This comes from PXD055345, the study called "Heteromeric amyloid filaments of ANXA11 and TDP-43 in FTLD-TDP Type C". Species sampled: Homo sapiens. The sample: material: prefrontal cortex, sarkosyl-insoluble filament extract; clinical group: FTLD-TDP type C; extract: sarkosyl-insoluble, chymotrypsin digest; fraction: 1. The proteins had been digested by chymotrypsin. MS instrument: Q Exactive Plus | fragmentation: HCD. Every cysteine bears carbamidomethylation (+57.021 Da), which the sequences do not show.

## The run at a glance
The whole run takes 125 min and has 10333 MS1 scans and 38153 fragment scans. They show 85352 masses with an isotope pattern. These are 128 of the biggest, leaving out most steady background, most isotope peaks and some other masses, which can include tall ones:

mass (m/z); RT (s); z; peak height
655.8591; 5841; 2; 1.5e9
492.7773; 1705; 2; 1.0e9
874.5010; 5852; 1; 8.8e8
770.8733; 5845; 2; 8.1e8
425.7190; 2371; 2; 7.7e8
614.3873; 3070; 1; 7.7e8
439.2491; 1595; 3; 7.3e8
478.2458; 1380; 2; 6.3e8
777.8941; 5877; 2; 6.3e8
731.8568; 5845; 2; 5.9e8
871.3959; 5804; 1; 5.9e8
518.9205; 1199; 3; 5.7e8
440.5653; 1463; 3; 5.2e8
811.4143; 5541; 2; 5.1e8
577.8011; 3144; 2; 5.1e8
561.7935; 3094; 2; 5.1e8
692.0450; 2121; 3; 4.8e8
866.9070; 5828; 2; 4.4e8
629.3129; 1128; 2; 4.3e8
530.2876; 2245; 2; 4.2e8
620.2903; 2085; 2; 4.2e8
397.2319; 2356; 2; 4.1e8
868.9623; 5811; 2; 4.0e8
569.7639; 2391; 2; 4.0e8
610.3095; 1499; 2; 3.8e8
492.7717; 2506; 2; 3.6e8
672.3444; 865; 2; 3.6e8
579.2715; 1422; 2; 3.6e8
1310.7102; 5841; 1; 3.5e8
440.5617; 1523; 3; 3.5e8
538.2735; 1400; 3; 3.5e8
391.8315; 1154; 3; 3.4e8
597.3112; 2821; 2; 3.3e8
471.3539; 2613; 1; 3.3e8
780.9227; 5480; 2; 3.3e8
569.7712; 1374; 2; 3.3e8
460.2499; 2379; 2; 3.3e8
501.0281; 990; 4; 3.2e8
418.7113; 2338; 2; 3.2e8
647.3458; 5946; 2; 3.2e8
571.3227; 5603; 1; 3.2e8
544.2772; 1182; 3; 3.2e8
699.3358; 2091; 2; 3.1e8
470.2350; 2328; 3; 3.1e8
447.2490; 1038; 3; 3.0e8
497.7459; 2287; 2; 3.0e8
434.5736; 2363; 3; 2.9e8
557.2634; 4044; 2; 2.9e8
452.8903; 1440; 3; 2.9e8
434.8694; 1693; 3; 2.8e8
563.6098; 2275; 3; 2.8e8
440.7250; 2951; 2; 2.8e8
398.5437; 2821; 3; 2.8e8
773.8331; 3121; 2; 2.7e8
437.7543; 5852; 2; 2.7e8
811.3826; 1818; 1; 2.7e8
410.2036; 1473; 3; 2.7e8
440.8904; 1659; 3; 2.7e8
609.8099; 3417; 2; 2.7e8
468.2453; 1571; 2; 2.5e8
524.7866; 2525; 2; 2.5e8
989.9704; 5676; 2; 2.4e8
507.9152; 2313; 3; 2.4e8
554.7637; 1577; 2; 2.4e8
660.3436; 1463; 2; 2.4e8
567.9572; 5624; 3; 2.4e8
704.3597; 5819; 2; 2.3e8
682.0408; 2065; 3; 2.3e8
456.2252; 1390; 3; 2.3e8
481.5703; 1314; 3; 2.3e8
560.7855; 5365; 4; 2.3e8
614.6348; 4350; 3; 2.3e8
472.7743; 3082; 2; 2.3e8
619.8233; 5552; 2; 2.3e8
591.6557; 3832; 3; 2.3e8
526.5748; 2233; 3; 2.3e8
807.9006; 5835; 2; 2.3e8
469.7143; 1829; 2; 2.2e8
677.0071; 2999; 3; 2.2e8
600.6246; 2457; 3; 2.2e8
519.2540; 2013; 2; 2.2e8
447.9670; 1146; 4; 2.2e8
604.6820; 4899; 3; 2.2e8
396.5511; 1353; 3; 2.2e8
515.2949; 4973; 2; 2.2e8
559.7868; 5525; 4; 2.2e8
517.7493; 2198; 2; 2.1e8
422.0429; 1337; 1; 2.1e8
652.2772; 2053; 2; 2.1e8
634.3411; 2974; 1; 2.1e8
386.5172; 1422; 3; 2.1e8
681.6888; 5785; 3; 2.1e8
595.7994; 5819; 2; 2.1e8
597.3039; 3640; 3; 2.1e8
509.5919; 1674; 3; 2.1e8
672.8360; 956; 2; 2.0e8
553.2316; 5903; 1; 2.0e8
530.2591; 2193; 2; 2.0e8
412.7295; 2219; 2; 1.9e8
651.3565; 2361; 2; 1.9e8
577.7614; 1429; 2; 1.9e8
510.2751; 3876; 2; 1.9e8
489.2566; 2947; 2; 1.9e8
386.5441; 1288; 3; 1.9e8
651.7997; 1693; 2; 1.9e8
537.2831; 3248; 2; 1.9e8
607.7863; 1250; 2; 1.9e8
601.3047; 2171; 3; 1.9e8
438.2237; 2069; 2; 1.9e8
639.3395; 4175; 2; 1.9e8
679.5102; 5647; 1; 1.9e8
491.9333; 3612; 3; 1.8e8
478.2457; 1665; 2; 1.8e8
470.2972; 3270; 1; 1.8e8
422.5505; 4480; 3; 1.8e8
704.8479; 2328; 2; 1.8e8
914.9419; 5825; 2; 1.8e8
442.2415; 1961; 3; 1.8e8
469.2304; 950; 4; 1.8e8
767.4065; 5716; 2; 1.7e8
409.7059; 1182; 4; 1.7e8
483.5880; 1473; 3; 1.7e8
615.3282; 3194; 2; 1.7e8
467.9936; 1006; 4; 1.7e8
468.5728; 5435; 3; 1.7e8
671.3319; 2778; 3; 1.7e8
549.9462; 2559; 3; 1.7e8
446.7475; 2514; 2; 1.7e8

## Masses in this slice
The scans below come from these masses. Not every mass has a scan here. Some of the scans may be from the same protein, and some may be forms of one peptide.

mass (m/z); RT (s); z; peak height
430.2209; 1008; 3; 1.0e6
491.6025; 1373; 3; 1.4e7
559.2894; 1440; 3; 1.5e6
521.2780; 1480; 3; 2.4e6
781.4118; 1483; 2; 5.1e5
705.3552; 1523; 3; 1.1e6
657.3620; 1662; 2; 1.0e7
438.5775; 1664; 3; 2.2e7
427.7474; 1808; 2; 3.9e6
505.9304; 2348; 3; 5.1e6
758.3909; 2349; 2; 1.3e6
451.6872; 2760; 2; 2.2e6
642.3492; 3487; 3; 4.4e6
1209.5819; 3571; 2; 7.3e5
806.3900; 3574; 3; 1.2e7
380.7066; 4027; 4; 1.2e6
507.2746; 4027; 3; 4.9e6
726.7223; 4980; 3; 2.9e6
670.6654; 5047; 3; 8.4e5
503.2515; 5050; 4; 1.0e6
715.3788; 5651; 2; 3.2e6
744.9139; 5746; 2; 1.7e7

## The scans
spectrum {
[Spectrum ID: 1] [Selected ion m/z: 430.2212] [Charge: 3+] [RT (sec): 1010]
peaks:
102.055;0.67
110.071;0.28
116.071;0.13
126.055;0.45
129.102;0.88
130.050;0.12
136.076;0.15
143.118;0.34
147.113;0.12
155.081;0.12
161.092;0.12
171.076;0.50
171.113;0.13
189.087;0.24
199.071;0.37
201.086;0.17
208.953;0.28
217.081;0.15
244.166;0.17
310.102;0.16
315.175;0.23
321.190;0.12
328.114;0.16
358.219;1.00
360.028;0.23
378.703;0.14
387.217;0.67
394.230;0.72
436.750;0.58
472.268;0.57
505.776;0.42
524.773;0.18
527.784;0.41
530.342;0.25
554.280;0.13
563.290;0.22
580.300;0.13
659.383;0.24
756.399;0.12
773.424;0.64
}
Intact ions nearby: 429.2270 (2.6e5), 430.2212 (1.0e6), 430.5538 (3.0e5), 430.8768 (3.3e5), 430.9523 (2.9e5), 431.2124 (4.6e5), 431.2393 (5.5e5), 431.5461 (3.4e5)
Call: ESEAVNENLRK
Posterior probability: 99%
Protein: Kinesin-like protein KIF21A (KIF21A, Q7Z4S6)
What each peak is: 147.11 is y1 | 530.34 is y4 | 659.38 is y5 | 773.42 is y6 | 387.22 is y6++ | 436.75 is y7++ | 472.27 is y8++ | 580.30 is y10++ | 217.08 is b2 | 129.10 is y1-H2O | 321.19 is y5-H2O++ | 756.40 is y6-NH3 | 378.70 is y6-NH3++ | 527.78 is y9-H2O++ | 199.07 is b2-H2O | 328.11 is b3-H2O | 102.06 is a1 | 189.09 is a2 | 143.12 is int(AV-CO) | 171.11 is int(AV) | 201.09 is int(EA)

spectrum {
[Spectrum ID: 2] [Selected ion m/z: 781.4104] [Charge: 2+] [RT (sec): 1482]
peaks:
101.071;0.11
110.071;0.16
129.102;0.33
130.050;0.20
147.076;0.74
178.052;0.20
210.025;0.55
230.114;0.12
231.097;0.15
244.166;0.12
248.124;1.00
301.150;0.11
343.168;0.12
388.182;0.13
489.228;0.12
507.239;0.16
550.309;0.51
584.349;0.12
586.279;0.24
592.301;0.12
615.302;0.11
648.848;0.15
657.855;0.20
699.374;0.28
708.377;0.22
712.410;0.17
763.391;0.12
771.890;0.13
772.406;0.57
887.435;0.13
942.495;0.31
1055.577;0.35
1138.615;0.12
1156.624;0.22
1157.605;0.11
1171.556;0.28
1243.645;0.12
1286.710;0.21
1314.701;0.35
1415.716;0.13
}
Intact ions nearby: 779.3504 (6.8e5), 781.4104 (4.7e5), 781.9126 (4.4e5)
Call: EGRLKQTEITSATQ
Posterior probability: 99%
Protein: Kinesin-like protein KIF21A (KIF21A, Q7Z4S6)
What each peak is: 147.08 is y1 | 248.12 is y2 | 507.24 is y5 | 343.17 is b3 | 584.35 is b5 | 712.41 is b6 | 942.50 is b8 | 1055.58 is b9 | 1156.62 is b10 | 1243.65 is b11 | 1314.70 is b12 | 657.86 is b12++ | 708.38 is b13++ | 130.05 is y1-NH3 | 230.11 is y2-H2O | 231.10 is y2-NH3 | 301.15 is y3-H2O | 388.18 is y4-H2O | 489.23 is y5-H2O | 1138.62 is b10-H2O | 648.85 is b12-H2O++ | 699.37 is b13-H2O++ | 1286.71 is a12 | 772.41 is parent-H2O++ | 101.07 is imm Q

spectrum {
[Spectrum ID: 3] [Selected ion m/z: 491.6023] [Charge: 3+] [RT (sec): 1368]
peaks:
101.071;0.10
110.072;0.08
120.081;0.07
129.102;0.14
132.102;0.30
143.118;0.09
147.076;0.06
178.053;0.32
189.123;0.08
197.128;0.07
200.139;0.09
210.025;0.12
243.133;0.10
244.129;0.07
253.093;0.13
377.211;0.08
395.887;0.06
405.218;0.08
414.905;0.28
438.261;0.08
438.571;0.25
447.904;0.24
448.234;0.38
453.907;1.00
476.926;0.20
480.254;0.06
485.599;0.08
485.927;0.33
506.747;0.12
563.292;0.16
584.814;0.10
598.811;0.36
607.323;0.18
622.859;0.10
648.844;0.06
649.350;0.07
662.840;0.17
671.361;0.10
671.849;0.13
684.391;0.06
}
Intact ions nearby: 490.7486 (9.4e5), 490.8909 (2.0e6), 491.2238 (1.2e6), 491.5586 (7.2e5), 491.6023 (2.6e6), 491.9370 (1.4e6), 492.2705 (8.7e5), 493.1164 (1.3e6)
Call: TESRRNREIAQL
Posterior probability: 60%
Protein: Kinesin-like protein KIF21A (KIF21A, Q7Z4S6), if the peptide is right
What each peak is: 132.10 is y1 | 414.91 is y10+++ | 607.32 is b10++ | 671.36 is b11++ | 243.13 is y2-NH3 | 506.75 is b8-NH3++ | 563.29 is b9-NH3++ | 598.81 is b10-NH3++ | 662.84 is b11-NH3++ | 485.60 is parent-H2O+++ | 485.93 is parent-NH3+++ | 101.07 is imm Q

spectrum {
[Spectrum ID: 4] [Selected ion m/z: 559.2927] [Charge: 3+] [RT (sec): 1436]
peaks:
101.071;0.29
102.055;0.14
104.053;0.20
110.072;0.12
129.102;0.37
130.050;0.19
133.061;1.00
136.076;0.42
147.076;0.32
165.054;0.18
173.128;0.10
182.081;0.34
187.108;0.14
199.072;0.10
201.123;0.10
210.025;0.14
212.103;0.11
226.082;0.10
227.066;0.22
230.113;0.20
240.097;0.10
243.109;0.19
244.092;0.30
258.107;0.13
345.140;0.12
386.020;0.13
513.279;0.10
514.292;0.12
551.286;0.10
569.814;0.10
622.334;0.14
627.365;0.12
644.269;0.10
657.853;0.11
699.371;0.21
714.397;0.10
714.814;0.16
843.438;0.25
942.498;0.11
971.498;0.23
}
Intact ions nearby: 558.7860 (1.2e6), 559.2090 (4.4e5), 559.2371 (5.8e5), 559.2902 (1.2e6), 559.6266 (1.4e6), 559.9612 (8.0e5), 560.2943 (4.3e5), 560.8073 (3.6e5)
Call: EGRLKQTEITSATQN
Posterior probability: 90%
Protein: Kinesin-like protein KIF21A (KIF21A, Q7Z4S6)
What each peak is: 133.06 is y1 | 942.50 is b8 | 622.33 is b11++ | 657.85 is b12++ | 243.11 is y2-H2O | 244.09 is y2-NH3 | 345.14 is y3-NH3 | 569.81 is b10-H2O++ | 699.37 is b13-H2O++ | 102.06 is a1 | 101.07 is imm Q

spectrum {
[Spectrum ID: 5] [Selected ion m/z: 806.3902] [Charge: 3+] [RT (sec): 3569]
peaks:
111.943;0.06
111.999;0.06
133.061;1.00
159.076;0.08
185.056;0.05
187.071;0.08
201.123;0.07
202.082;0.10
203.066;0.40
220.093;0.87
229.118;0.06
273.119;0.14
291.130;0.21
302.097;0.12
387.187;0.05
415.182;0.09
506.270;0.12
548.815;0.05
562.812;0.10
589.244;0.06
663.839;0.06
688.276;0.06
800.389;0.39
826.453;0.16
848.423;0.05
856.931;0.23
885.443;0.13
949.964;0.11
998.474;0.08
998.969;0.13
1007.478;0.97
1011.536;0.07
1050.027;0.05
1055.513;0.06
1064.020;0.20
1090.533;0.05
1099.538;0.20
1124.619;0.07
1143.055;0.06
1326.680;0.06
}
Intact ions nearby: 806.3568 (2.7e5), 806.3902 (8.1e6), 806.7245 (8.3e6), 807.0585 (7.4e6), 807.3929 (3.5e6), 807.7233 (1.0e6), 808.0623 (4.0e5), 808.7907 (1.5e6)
Call: KARNLQDGQISDTGDLGEDIASN
Posterior probability: 99%
Protein: Kinesin-like protein KIF21A (KIF21A, Q7Z4S6)
What each peak is: 133.06 is y1 | 220.09 is y2 | 291.13 is y3 | 826.45 is b7 | 1011.54 is b9 | 506.27 is b9++ | 1124.62 is b10 | 562.81 is b10++ | 1326.68 is b12 | 663.84 is b12++ | 800.39 is b15++ | 856.93 is b16++ | 885.44 is b17++ | 949.96 is b18++ | 1007.48 is b19++ | 1064.02 is b20++ | 1099.54 is b21++ | 1143.06 is b22++ | 202.08 is y2-H2O | 203.07 is y2-NH3 | 273.12 is y3-H2O | 387.19 is y4-NH3 | 688.28 is y7-NH3 | 848.42 is b16-NH3++ | 998.47 is b19-H2O++ | 998.97 is b19-NH3++ | 1055.51 is b20-NH3++ | 1090.53 is b21-H2O++ | 159.08 is int(TG) | 187.07 is int(GE) | 201.12 is int(IS) | 229.12 is int(DL) | 302.10 is int(GED) | 415.18 is int(DLGE)

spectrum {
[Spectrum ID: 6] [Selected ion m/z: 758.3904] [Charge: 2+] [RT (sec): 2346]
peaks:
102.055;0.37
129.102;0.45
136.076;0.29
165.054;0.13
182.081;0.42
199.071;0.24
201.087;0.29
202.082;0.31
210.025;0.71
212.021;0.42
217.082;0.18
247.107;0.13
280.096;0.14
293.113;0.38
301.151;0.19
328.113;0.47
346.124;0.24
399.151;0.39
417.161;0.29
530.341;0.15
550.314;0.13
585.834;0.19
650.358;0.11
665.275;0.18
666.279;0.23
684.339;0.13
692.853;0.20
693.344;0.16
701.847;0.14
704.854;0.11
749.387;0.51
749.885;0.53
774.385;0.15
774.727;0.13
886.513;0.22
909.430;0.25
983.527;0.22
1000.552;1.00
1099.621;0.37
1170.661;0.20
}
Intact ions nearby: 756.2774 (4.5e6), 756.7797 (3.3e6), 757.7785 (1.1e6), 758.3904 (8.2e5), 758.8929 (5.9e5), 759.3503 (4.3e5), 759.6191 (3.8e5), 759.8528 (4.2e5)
Compared with scan 1, this peptide measures about 227.12 Da heavier. The peaks in common include that scan's b2. Shifted by that mass, divided by the ion's charge: that scan's y5 to 886.51 (y7 here), y6 to 1000.55 (y8 here), y7++ to 550.31 (y9++ here), y8++ to 585.83 (y10++ here).
Call: ESEAVNENLRKNL
Posterior probability: 99%
Protein: Kinesin-like protein KIF21A (KIF21A, Q7Z4S6)
What each peak is: 530.34 is y4 | 886.51 is y7 | 1000.55 is y8 | 1099.62 is y9 | 550.31 is y9++ | 1170.66 is y10 | 585.83 is y10++ | 650.36 is y11++ | 217.08 is b2 | 346.12 is b3 | 417.16 is b4 | 983.53 is y8-NH3 | 199.07 is b2-H2O | 328.11 is b3-H2O | 399.15 is b4-H2O | 102.06 is a1 | 749.39 is parent-H2O++ | 749.89 is parent-NH3++ | 201.09 is int(EA)

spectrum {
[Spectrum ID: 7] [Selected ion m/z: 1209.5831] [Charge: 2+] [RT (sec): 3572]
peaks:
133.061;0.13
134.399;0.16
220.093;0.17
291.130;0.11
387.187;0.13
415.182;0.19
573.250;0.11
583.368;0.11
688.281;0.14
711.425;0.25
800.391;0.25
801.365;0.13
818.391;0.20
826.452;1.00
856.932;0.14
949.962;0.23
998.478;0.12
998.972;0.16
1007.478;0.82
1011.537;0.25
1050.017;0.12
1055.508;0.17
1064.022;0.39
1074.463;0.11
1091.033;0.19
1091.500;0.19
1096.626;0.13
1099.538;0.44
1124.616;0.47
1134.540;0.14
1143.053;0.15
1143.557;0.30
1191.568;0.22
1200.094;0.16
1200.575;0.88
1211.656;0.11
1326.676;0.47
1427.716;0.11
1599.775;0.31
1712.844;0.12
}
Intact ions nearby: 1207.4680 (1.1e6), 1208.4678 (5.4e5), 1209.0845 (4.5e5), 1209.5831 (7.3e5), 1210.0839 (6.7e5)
Call: KARNLQDGQISDTGDLGEDIASN selected as M+1
Posterior probability: 99%
Protein: Kinesin-like protein KIF21A (KIF21A, Q7Z4S6)
What each peak is: 133.06 is y1 | 220.09 is y2 | 291.13 is y3 | 818.39 is y8 | 583.37 is b5 | 711.43 is b6 | 826.45 is b7 | 1011.54 is b9 | 1124.62 is b10 | 1211.66 is b11 | 1326.68 is b12 | 1427.72 is b13 | 1599.78 is b15 | 800.39 is b15++ | 1712.84 is b16 | 856.93 is b16++ | 949.96 is b18++ | 1007.48 is b19++ | 1064.02 is b20++ | 1099.54 is b21++ | 1143.05 is b22++ | 387.19 is y4-NH3 | 688.28 is y7-NH3 | 801.37 is y8-NH3 | 1074.46 is y11-NH3 | 998.48 is b19-H2O++ | 998.97 is b19-NH3++ | 1055.51 is b20-NH3++ | 1091.03 is b21-NH3++ | 1134.54 is b22-NH3++ | 1096.63 is a10 | 1200.58 is parent-NH3++ | 415.18 is int(DLGE) | 1143.56 is b22++ iso1

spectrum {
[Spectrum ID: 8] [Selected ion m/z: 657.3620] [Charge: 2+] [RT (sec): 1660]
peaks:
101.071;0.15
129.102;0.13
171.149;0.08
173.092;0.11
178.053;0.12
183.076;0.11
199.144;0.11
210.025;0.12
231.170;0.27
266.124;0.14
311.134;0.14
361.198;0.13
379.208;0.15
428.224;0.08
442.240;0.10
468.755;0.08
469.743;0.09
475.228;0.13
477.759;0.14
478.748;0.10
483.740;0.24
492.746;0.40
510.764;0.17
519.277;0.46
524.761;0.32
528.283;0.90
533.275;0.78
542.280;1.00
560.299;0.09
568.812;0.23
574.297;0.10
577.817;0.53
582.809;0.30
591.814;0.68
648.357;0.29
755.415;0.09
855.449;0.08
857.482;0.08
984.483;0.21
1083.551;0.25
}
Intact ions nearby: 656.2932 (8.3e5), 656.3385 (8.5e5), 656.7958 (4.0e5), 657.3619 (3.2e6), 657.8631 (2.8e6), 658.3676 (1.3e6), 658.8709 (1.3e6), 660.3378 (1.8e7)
Call: EAQKRNQEVVL
Posterior probability: 99%
Protein: Kinesin-like protein KIF21A (KIF21A, Q7Z4S6)
What each peak is: 231.17 is y2 | 857.48 is y7 | 855.45 is b7 | 428.22 is b7++ | 984.48 is b8 | 492.75 is b8++ | 1083.55 is b9 | 542.28 is b9++ | 591.81 is b10++ | 183.08 is b2-H2O | 311.13 is b3-H2O | 483.74 is b8-H2O++ | 533.28 is b9-H2O++ | 582.81 is b10-H2O++ | 173.09 is a2 | 648.36 is parent-H2O++ | 171.15 is int(VV-CO) | 199.14 is int(VV) | 101.07 is imm Q

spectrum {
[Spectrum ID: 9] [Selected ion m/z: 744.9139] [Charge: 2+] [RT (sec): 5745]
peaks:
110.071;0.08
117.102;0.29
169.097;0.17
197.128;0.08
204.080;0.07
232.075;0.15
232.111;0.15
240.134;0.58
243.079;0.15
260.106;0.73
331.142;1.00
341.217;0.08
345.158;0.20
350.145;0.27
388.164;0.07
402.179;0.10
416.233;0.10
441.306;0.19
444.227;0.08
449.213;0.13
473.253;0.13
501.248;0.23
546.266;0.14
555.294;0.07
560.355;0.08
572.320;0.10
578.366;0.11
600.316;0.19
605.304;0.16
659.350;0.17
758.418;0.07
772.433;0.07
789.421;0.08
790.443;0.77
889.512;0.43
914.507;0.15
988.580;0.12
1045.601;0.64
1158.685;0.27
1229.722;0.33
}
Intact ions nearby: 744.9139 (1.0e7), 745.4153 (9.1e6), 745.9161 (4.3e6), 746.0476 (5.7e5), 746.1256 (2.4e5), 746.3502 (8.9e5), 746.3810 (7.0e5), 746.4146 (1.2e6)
Call: VCALGVVPDHPVLL
Posterior probability: 99%
Protein: Kinesin-like protein KIF21A (KIF21A, Q7Z4S6)
What each peak is: 441.31 is y4 | 578.37 is y5 | 790.44 is y7 | 889.51 is y8 | 988.58 is y9 | 1045.60 is y10 | 1158.69 is y11 | 1229.72 is y12 | 260.11 is b2 | 331.14 is b3 | 444.23 is b4 | 501.25 is b5 | 600.32 is b6 | 772.43 is y7-H2O | 232.11 is a2 | 416.23 is a4 | 473.25 is a5 | 572.32 is a6 | 197.13 is int(VP) | 204.08 is int(CA-CO) | 232.08 is int(CA) | 341.22 is int(ALGV) | 345.16 is int(CAL) | 350.15 is int(PDH) | 402.18 is int(CALG) | 449.21 is int(VPDH) | 546.27 is int(PDHPV) | 659.35 is int(PDHPVL) | 110.07 is imm H

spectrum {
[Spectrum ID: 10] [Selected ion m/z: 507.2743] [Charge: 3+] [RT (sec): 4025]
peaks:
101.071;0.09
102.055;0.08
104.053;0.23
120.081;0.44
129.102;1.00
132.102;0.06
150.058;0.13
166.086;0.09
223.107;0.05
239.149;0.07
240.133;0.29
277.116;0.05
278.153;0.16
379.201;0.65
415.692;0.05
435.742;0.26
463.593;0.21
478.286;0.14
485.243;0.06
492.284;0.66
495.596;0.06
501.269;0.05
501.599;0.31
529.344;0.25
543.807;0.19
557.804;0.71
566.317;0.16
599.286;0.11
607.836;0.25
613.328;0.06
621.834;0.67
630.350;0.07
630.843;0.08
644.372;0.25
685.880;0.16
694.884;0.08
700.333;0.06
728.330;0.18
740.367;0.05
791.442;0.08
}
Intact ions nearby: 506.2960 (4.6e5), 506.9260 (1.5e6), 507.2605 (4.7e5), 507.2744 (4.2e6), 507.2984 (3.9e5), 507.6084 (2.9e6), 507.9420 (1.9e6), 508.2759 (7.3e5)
Call: ERRVTDIIMQKM
Posterior probability: 99%
Protein: Kinesin-like protein KIF21A (KIF21A, Q7Z4S6)
What each peak is: 150.06 is y1 | 278.15 is y2 | 379.20 is b6++ | 435.74 is b7++ | 492.28 is b8++ | 557.80 is b9++ | 621.83 is b10++ | 685.88 is b11++ | 740.37 is b6-NH3 | 102.06 is a1 | 501.27 is parent-H2O+++ | 501.60 is parent-NH3+++ | 101.07 is imm Q | 104.05 is imm M

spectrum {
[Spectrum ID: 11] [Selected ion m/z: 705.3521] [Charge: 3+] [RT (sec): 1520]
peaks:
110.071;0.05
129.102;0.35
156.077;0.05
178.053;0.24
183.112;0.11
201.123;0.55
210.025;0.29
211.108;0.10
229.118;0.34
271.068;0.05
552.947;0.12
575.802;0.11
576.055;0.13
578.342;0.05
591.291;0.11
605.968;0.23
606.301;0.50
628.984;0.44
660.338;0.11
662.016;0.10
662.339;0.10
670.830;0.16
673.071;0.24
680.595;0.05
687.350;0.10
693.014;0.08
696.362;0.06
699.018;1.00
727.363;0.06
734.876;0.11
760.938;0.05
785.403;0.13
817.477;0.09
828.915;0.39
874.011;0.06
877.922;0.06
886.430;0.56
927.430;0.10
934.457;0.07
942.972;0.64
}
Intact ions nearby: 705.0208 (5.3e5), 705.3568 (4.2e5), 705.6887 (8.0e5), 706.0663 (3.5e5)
Call: EVLDSTKSSRESSEARKGF selected as M+1
Posterior probability: 90%
Protein: Cytochrome b-c1 complex subunit Rieske, mitochondrial (UQCRFS1, P47985)
What each peak is: 578.34 is y5 | 670.83 is y12++ | 734.88 is y13++ | 785.40 is y14++ | 828.92 is y15++ | 886.43 is y16++ | 591.29 is y16+++ | 942.97 is y17++ | 628.98 is y17+++ | 229.12 is b2 | 877.92 is y16-NH3++ | 934.46 is y17-NH3++ | 211.11 is b2-H2O | 201.12 is a2 | 699.02 is parent-H2O+++

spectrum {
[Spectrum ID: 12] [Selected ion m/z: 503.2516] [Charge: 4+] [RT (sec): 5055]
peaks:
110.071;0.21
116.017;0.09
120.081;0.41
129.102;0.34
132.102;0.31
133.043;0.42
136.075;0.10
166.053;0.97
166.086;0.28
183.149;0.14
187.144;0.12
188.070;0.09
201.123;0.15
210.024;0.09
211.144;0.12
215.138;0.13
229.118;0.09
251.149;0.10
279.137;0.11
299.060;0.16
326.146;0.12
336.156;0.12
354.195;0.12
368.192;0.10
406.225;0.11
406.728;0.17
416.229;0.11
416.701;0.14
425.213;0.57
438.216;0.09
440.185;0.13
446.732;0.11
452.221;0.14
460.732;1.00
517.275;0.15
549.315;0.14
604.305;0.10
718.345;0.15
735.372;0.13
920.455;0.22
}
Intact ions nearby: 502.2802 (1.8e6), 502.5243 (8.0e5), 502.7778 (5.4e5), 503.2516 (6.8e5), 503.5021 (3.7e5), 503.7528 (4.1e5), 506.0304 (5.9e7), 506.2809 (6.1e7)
Call: KGHDSPINAICVNSTHIF
Posterior probability: 99%
Protein: Kinesin-like protein KIF21A (KIF21A, Q7Z4S6)
What each peak is: 166.09 is y1 | 416.23 is y3 | 517.28 is y4 | 604.31 is y5 | 718.35 is y6 | 735.37 is b7 | 368.19 is b7++ | 425.21 is b8++ | 920.46 is b9 | 460.73 is b9++ | 416.70 is b8-NH3++ | 452.22 is b9-NH3++ | 183.15 is int(PI-CO) | 211.14 is int(PI) | 251.15 is int(HI) | 326.15 is int(STH) | 440.19 is int(NSTH) | 110.07 is imm H | 120.08 is imm F | 133.04 is imm C(cam)

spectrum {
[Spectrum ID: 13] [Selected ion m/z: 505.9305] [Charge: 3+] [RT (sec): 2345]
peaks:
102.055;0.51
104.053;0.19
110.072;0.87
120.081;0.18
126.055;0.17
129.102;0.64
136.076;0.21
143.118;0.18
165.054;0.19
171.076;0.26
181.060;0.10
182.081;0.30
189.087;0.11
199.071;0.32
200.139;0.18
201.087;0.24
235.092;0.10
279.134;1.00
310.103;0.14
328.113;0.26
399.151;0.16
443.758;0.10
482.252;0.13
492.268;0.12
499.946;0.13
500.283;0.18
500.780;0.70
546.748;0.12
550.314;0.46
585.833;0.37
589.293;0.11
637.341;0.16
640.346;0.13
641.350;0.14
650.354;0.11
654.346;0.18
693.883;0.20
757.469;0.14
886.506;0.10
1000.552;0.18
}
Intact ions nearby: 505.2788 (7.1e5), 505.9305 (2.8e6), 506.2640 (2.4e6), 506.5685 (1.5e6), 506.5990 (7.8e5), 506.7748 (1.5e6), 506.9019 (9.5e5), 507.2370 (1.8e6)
The same neutral mass as scan 6, in a different charge state and at about the same time. The peaks in common include that scan's y7, y8, y9++, y10++ and y11++.
Call: ESEAVNENLRKNL
Posterior probability: 99%
Protein: Kinesin-like protein KIF21A (KIF21A, Q7Z4S6)
What each peak is: 757.47 is y6 | 886.51 is y7 | 443.76 is y7++ | 1000.55 is y8 | 500.78 is y8++ | 550.31 is y9++ | 585.83 is y10++ | 650.35 is y11++ | 492.27 is y8-NH3++ | 641.35 is y11-H2O++ | 199.07 is b2-H2O | 328.11 is b3-H2O | 399.15 is b4-H2O | 102.06 is a1 | 189.09 is a2

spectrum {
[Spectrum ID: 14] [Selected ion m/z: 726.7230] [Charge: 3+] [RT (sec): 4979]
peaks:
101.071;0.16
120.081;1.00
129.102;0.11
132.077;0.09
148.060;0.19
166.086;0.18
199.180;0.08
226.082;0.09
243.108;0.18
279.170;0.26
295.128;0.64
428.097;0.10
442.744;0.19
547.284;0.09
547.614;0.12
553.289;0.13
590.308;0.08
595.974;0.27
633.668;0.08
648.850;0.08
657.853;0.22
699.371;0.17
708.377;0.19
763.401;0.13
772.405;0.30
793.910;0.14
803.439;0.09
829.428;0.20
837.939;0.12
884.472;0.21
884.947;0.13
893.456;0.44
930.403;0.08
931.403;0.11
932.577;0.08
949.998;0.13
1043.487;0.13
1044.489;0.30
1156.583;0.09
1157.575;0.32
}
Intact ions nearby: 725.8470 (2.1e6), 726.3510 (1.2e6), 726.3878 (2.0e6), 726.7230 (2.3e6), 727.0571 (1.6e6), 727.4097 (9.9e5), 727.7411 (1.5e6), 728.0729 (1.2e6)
Call: EGRLKQTEITSATQNQLLF selected as M+1
Posterior probability: 90%
Protein: Kinesin-like protein KIF21A (KIF21A, Q7Z4S6)
What each peak is: 166.09 is y1 | 279.17 is y2 | 657.85 is b12++ | 708.38 is b13++ | 772.41 is b14++ | 829.43 is b15++ | 893.46 is b16++ | 950.00 is b17++ | 648.85 is b12-H2O++ | 699.37 is b13-H2O++ | 763.40 is b14-H2O++ | 884.95 is b16-NH3++ | 243.11 is int(QN) | 101.07 is imm Q | 120.08 is imm F

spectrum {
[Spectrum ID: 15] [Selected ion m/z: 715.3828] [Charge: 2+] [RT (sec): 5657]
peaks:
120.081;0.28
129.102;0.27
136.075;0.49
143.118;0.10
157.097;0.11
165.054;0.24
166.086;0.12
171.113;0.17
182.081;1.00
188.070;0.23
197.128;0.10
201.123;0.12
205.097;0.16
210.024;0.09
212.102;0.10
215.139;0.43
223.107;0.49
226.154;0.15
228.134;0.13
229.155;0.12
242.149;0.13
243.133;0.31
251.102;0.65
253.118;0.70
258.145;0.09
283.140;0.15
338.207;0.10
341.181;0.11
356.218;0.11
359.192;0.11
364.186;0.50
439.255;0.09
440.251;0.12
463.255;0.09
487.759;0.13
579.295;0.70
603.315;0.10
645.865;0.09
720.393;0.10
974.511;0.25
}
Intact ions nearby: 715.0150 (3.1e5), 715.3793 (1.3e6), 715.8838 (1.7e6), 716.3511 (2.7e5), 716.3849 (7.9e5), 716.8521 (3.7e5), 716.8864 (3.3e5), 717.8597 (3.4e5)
Call: SYLVTGVTTVGVAY
Posterior probability: 90%
Protein: Cytochrome b-c1 complex subunit Rieske, mitochondrial (UQCRFS1, P47985) (or a close relative)
What each peak is: 182.08 is y1 | 253.12 is y2 | 251.10 is b2 | 364.19 is b3 | 463.26 is b4 | 720.39 is b7 | 603.32 is b6-H2O | 223.11 is a2 | 129.10 is int(GV-CO) | 143.12 is int(VA-CO) | 157.10 is int(GV) | 171.11 is int(VA) | 201.12 is int(VT) | 228.13 is int(GVA) | 258.15 is int(VTG) | 359.19 is int(TGVT) | 136.08 is imm Y

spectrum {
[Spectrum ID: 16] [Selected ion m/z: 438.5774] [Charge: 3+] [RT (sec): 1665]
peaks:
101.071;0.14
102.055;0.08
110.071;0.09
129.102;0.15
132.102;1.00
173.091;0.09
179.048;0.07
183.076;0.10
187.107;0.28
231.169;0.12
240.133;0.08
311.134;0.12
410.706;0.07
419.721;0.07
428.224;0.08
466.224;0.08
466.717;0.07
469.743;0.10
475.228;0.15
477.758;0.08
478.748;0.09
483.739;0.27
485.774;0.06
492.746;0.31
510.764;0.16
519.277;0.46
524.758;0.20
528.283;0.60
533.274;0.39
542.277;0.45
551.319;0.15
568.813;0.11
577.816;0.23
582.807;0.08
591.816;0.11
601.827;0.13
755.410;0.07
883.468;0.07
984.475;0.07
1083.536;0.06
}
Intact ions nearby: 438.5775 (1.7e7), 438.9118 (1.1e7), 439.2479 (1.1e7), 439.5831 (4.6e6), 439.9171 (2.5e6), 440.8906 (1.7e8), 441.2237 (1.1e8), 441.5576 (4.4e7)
Same neutral mass as scan 8, in a different charge state and at about the same time. Recurring here: that scan's b7++, b8, b8++, b9, b9++, b10++ and y2.
Call: EAQKRNQEVVL
Posterior probability: 90%
Protein: Kinesin-like protein KIF21A (KIF21A, Q7Z4S6)
What each peak is: 132.10 is y1 | 231.17 is y2 | 428.22 is b7++ | 984.48 is b8 | 492.75 is b8++ | 1083.54 is b9 | 542.28 is b9++ | 591.82 is b10++ | 183.08 is b2-H2O | 311.13 is b3-H2O | 483.74 is b8-H2O++ | 533.27 is b9-H2O++ | 582.81 is b10-H2O++ | 102.06 is a1 | 173.09 is a2 | 101.07 is imm Q

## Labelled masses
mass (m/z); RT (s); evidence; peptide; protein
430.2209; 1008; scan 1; ESEAVNENLRK; KIF21A
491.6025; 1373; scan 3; TESRRNREIAQL (uncertain); KIF21A, if the peptide is right
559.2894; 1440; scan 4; EGRLKQTEITSATQN; KIF21A
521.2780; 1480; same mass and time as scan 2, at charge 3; EGRLKQTEITSATQ; KIF21A
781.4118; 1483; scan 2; EGRLKQTEITSATQ; KIF21A
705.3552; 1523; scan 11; EVLDSTKSSRESSEARKGF selected as M+1; UQCRFS1
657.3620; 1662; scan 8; EAQKRNQEVVL; KIF21A
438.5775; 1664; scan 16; EAQKRNQEVVL; KIF21A
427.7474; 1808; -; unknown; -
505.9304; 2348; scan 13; ESEAVNENLRKNL; KIF21A
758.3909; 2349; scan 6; ESEAVNENLRKNL; KIF21A
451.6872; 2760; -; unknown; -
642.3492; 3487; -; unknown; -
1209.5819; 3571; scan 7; KARNLQDGQISDTGDLGEDIASN selected as M+1; KIF21A
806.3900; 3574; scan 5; KARNLQDGQISDTGDLGEDIASN; KIF21A
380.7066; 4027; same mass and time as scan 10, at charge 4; ERRVTDIIMQKM; KIF21A
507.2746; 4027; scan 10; ERRVTDIIMQKM; KIF21A
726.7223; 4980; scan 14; EGRLKQTEITSATQNQLLF selected as M+1; KIF21A
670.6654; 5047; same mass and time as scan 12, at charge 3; KGHDSPINAICVNSTHIF; KIF21A
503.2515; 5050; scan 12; KGHDSPINAICVNSTHIF; KIF21A
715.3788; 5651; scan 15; SYLVTGVTTVGVAY; UQCRFS1 (or a close relative)
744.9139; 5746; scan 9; VCALGVVPDHPVLL; KIF21A

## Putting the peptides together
- Scans 1, 2, 4, 5, 6, 7, 8, 9, 10, 12, 13, 14 and 16: 10 peptides of Kinesin-like protein KIF21A (KIF21A, Q7Z4S6). These scans cover residues 495-507, 813-823, 927-938, 1066-1084, 1587-1600, 1623-1640 and 1652-1674 of its 1674 residues. Scan 3 may belong here too.
- Scans 11 and 15: 2 peptides of Cytochrome b-c1 complex subunit Rieske, mitochondrial (UQCRFS1, P47985). These scans cover residues 95-127 of its 274 residues. 1 of the peptides could also come from a close relative.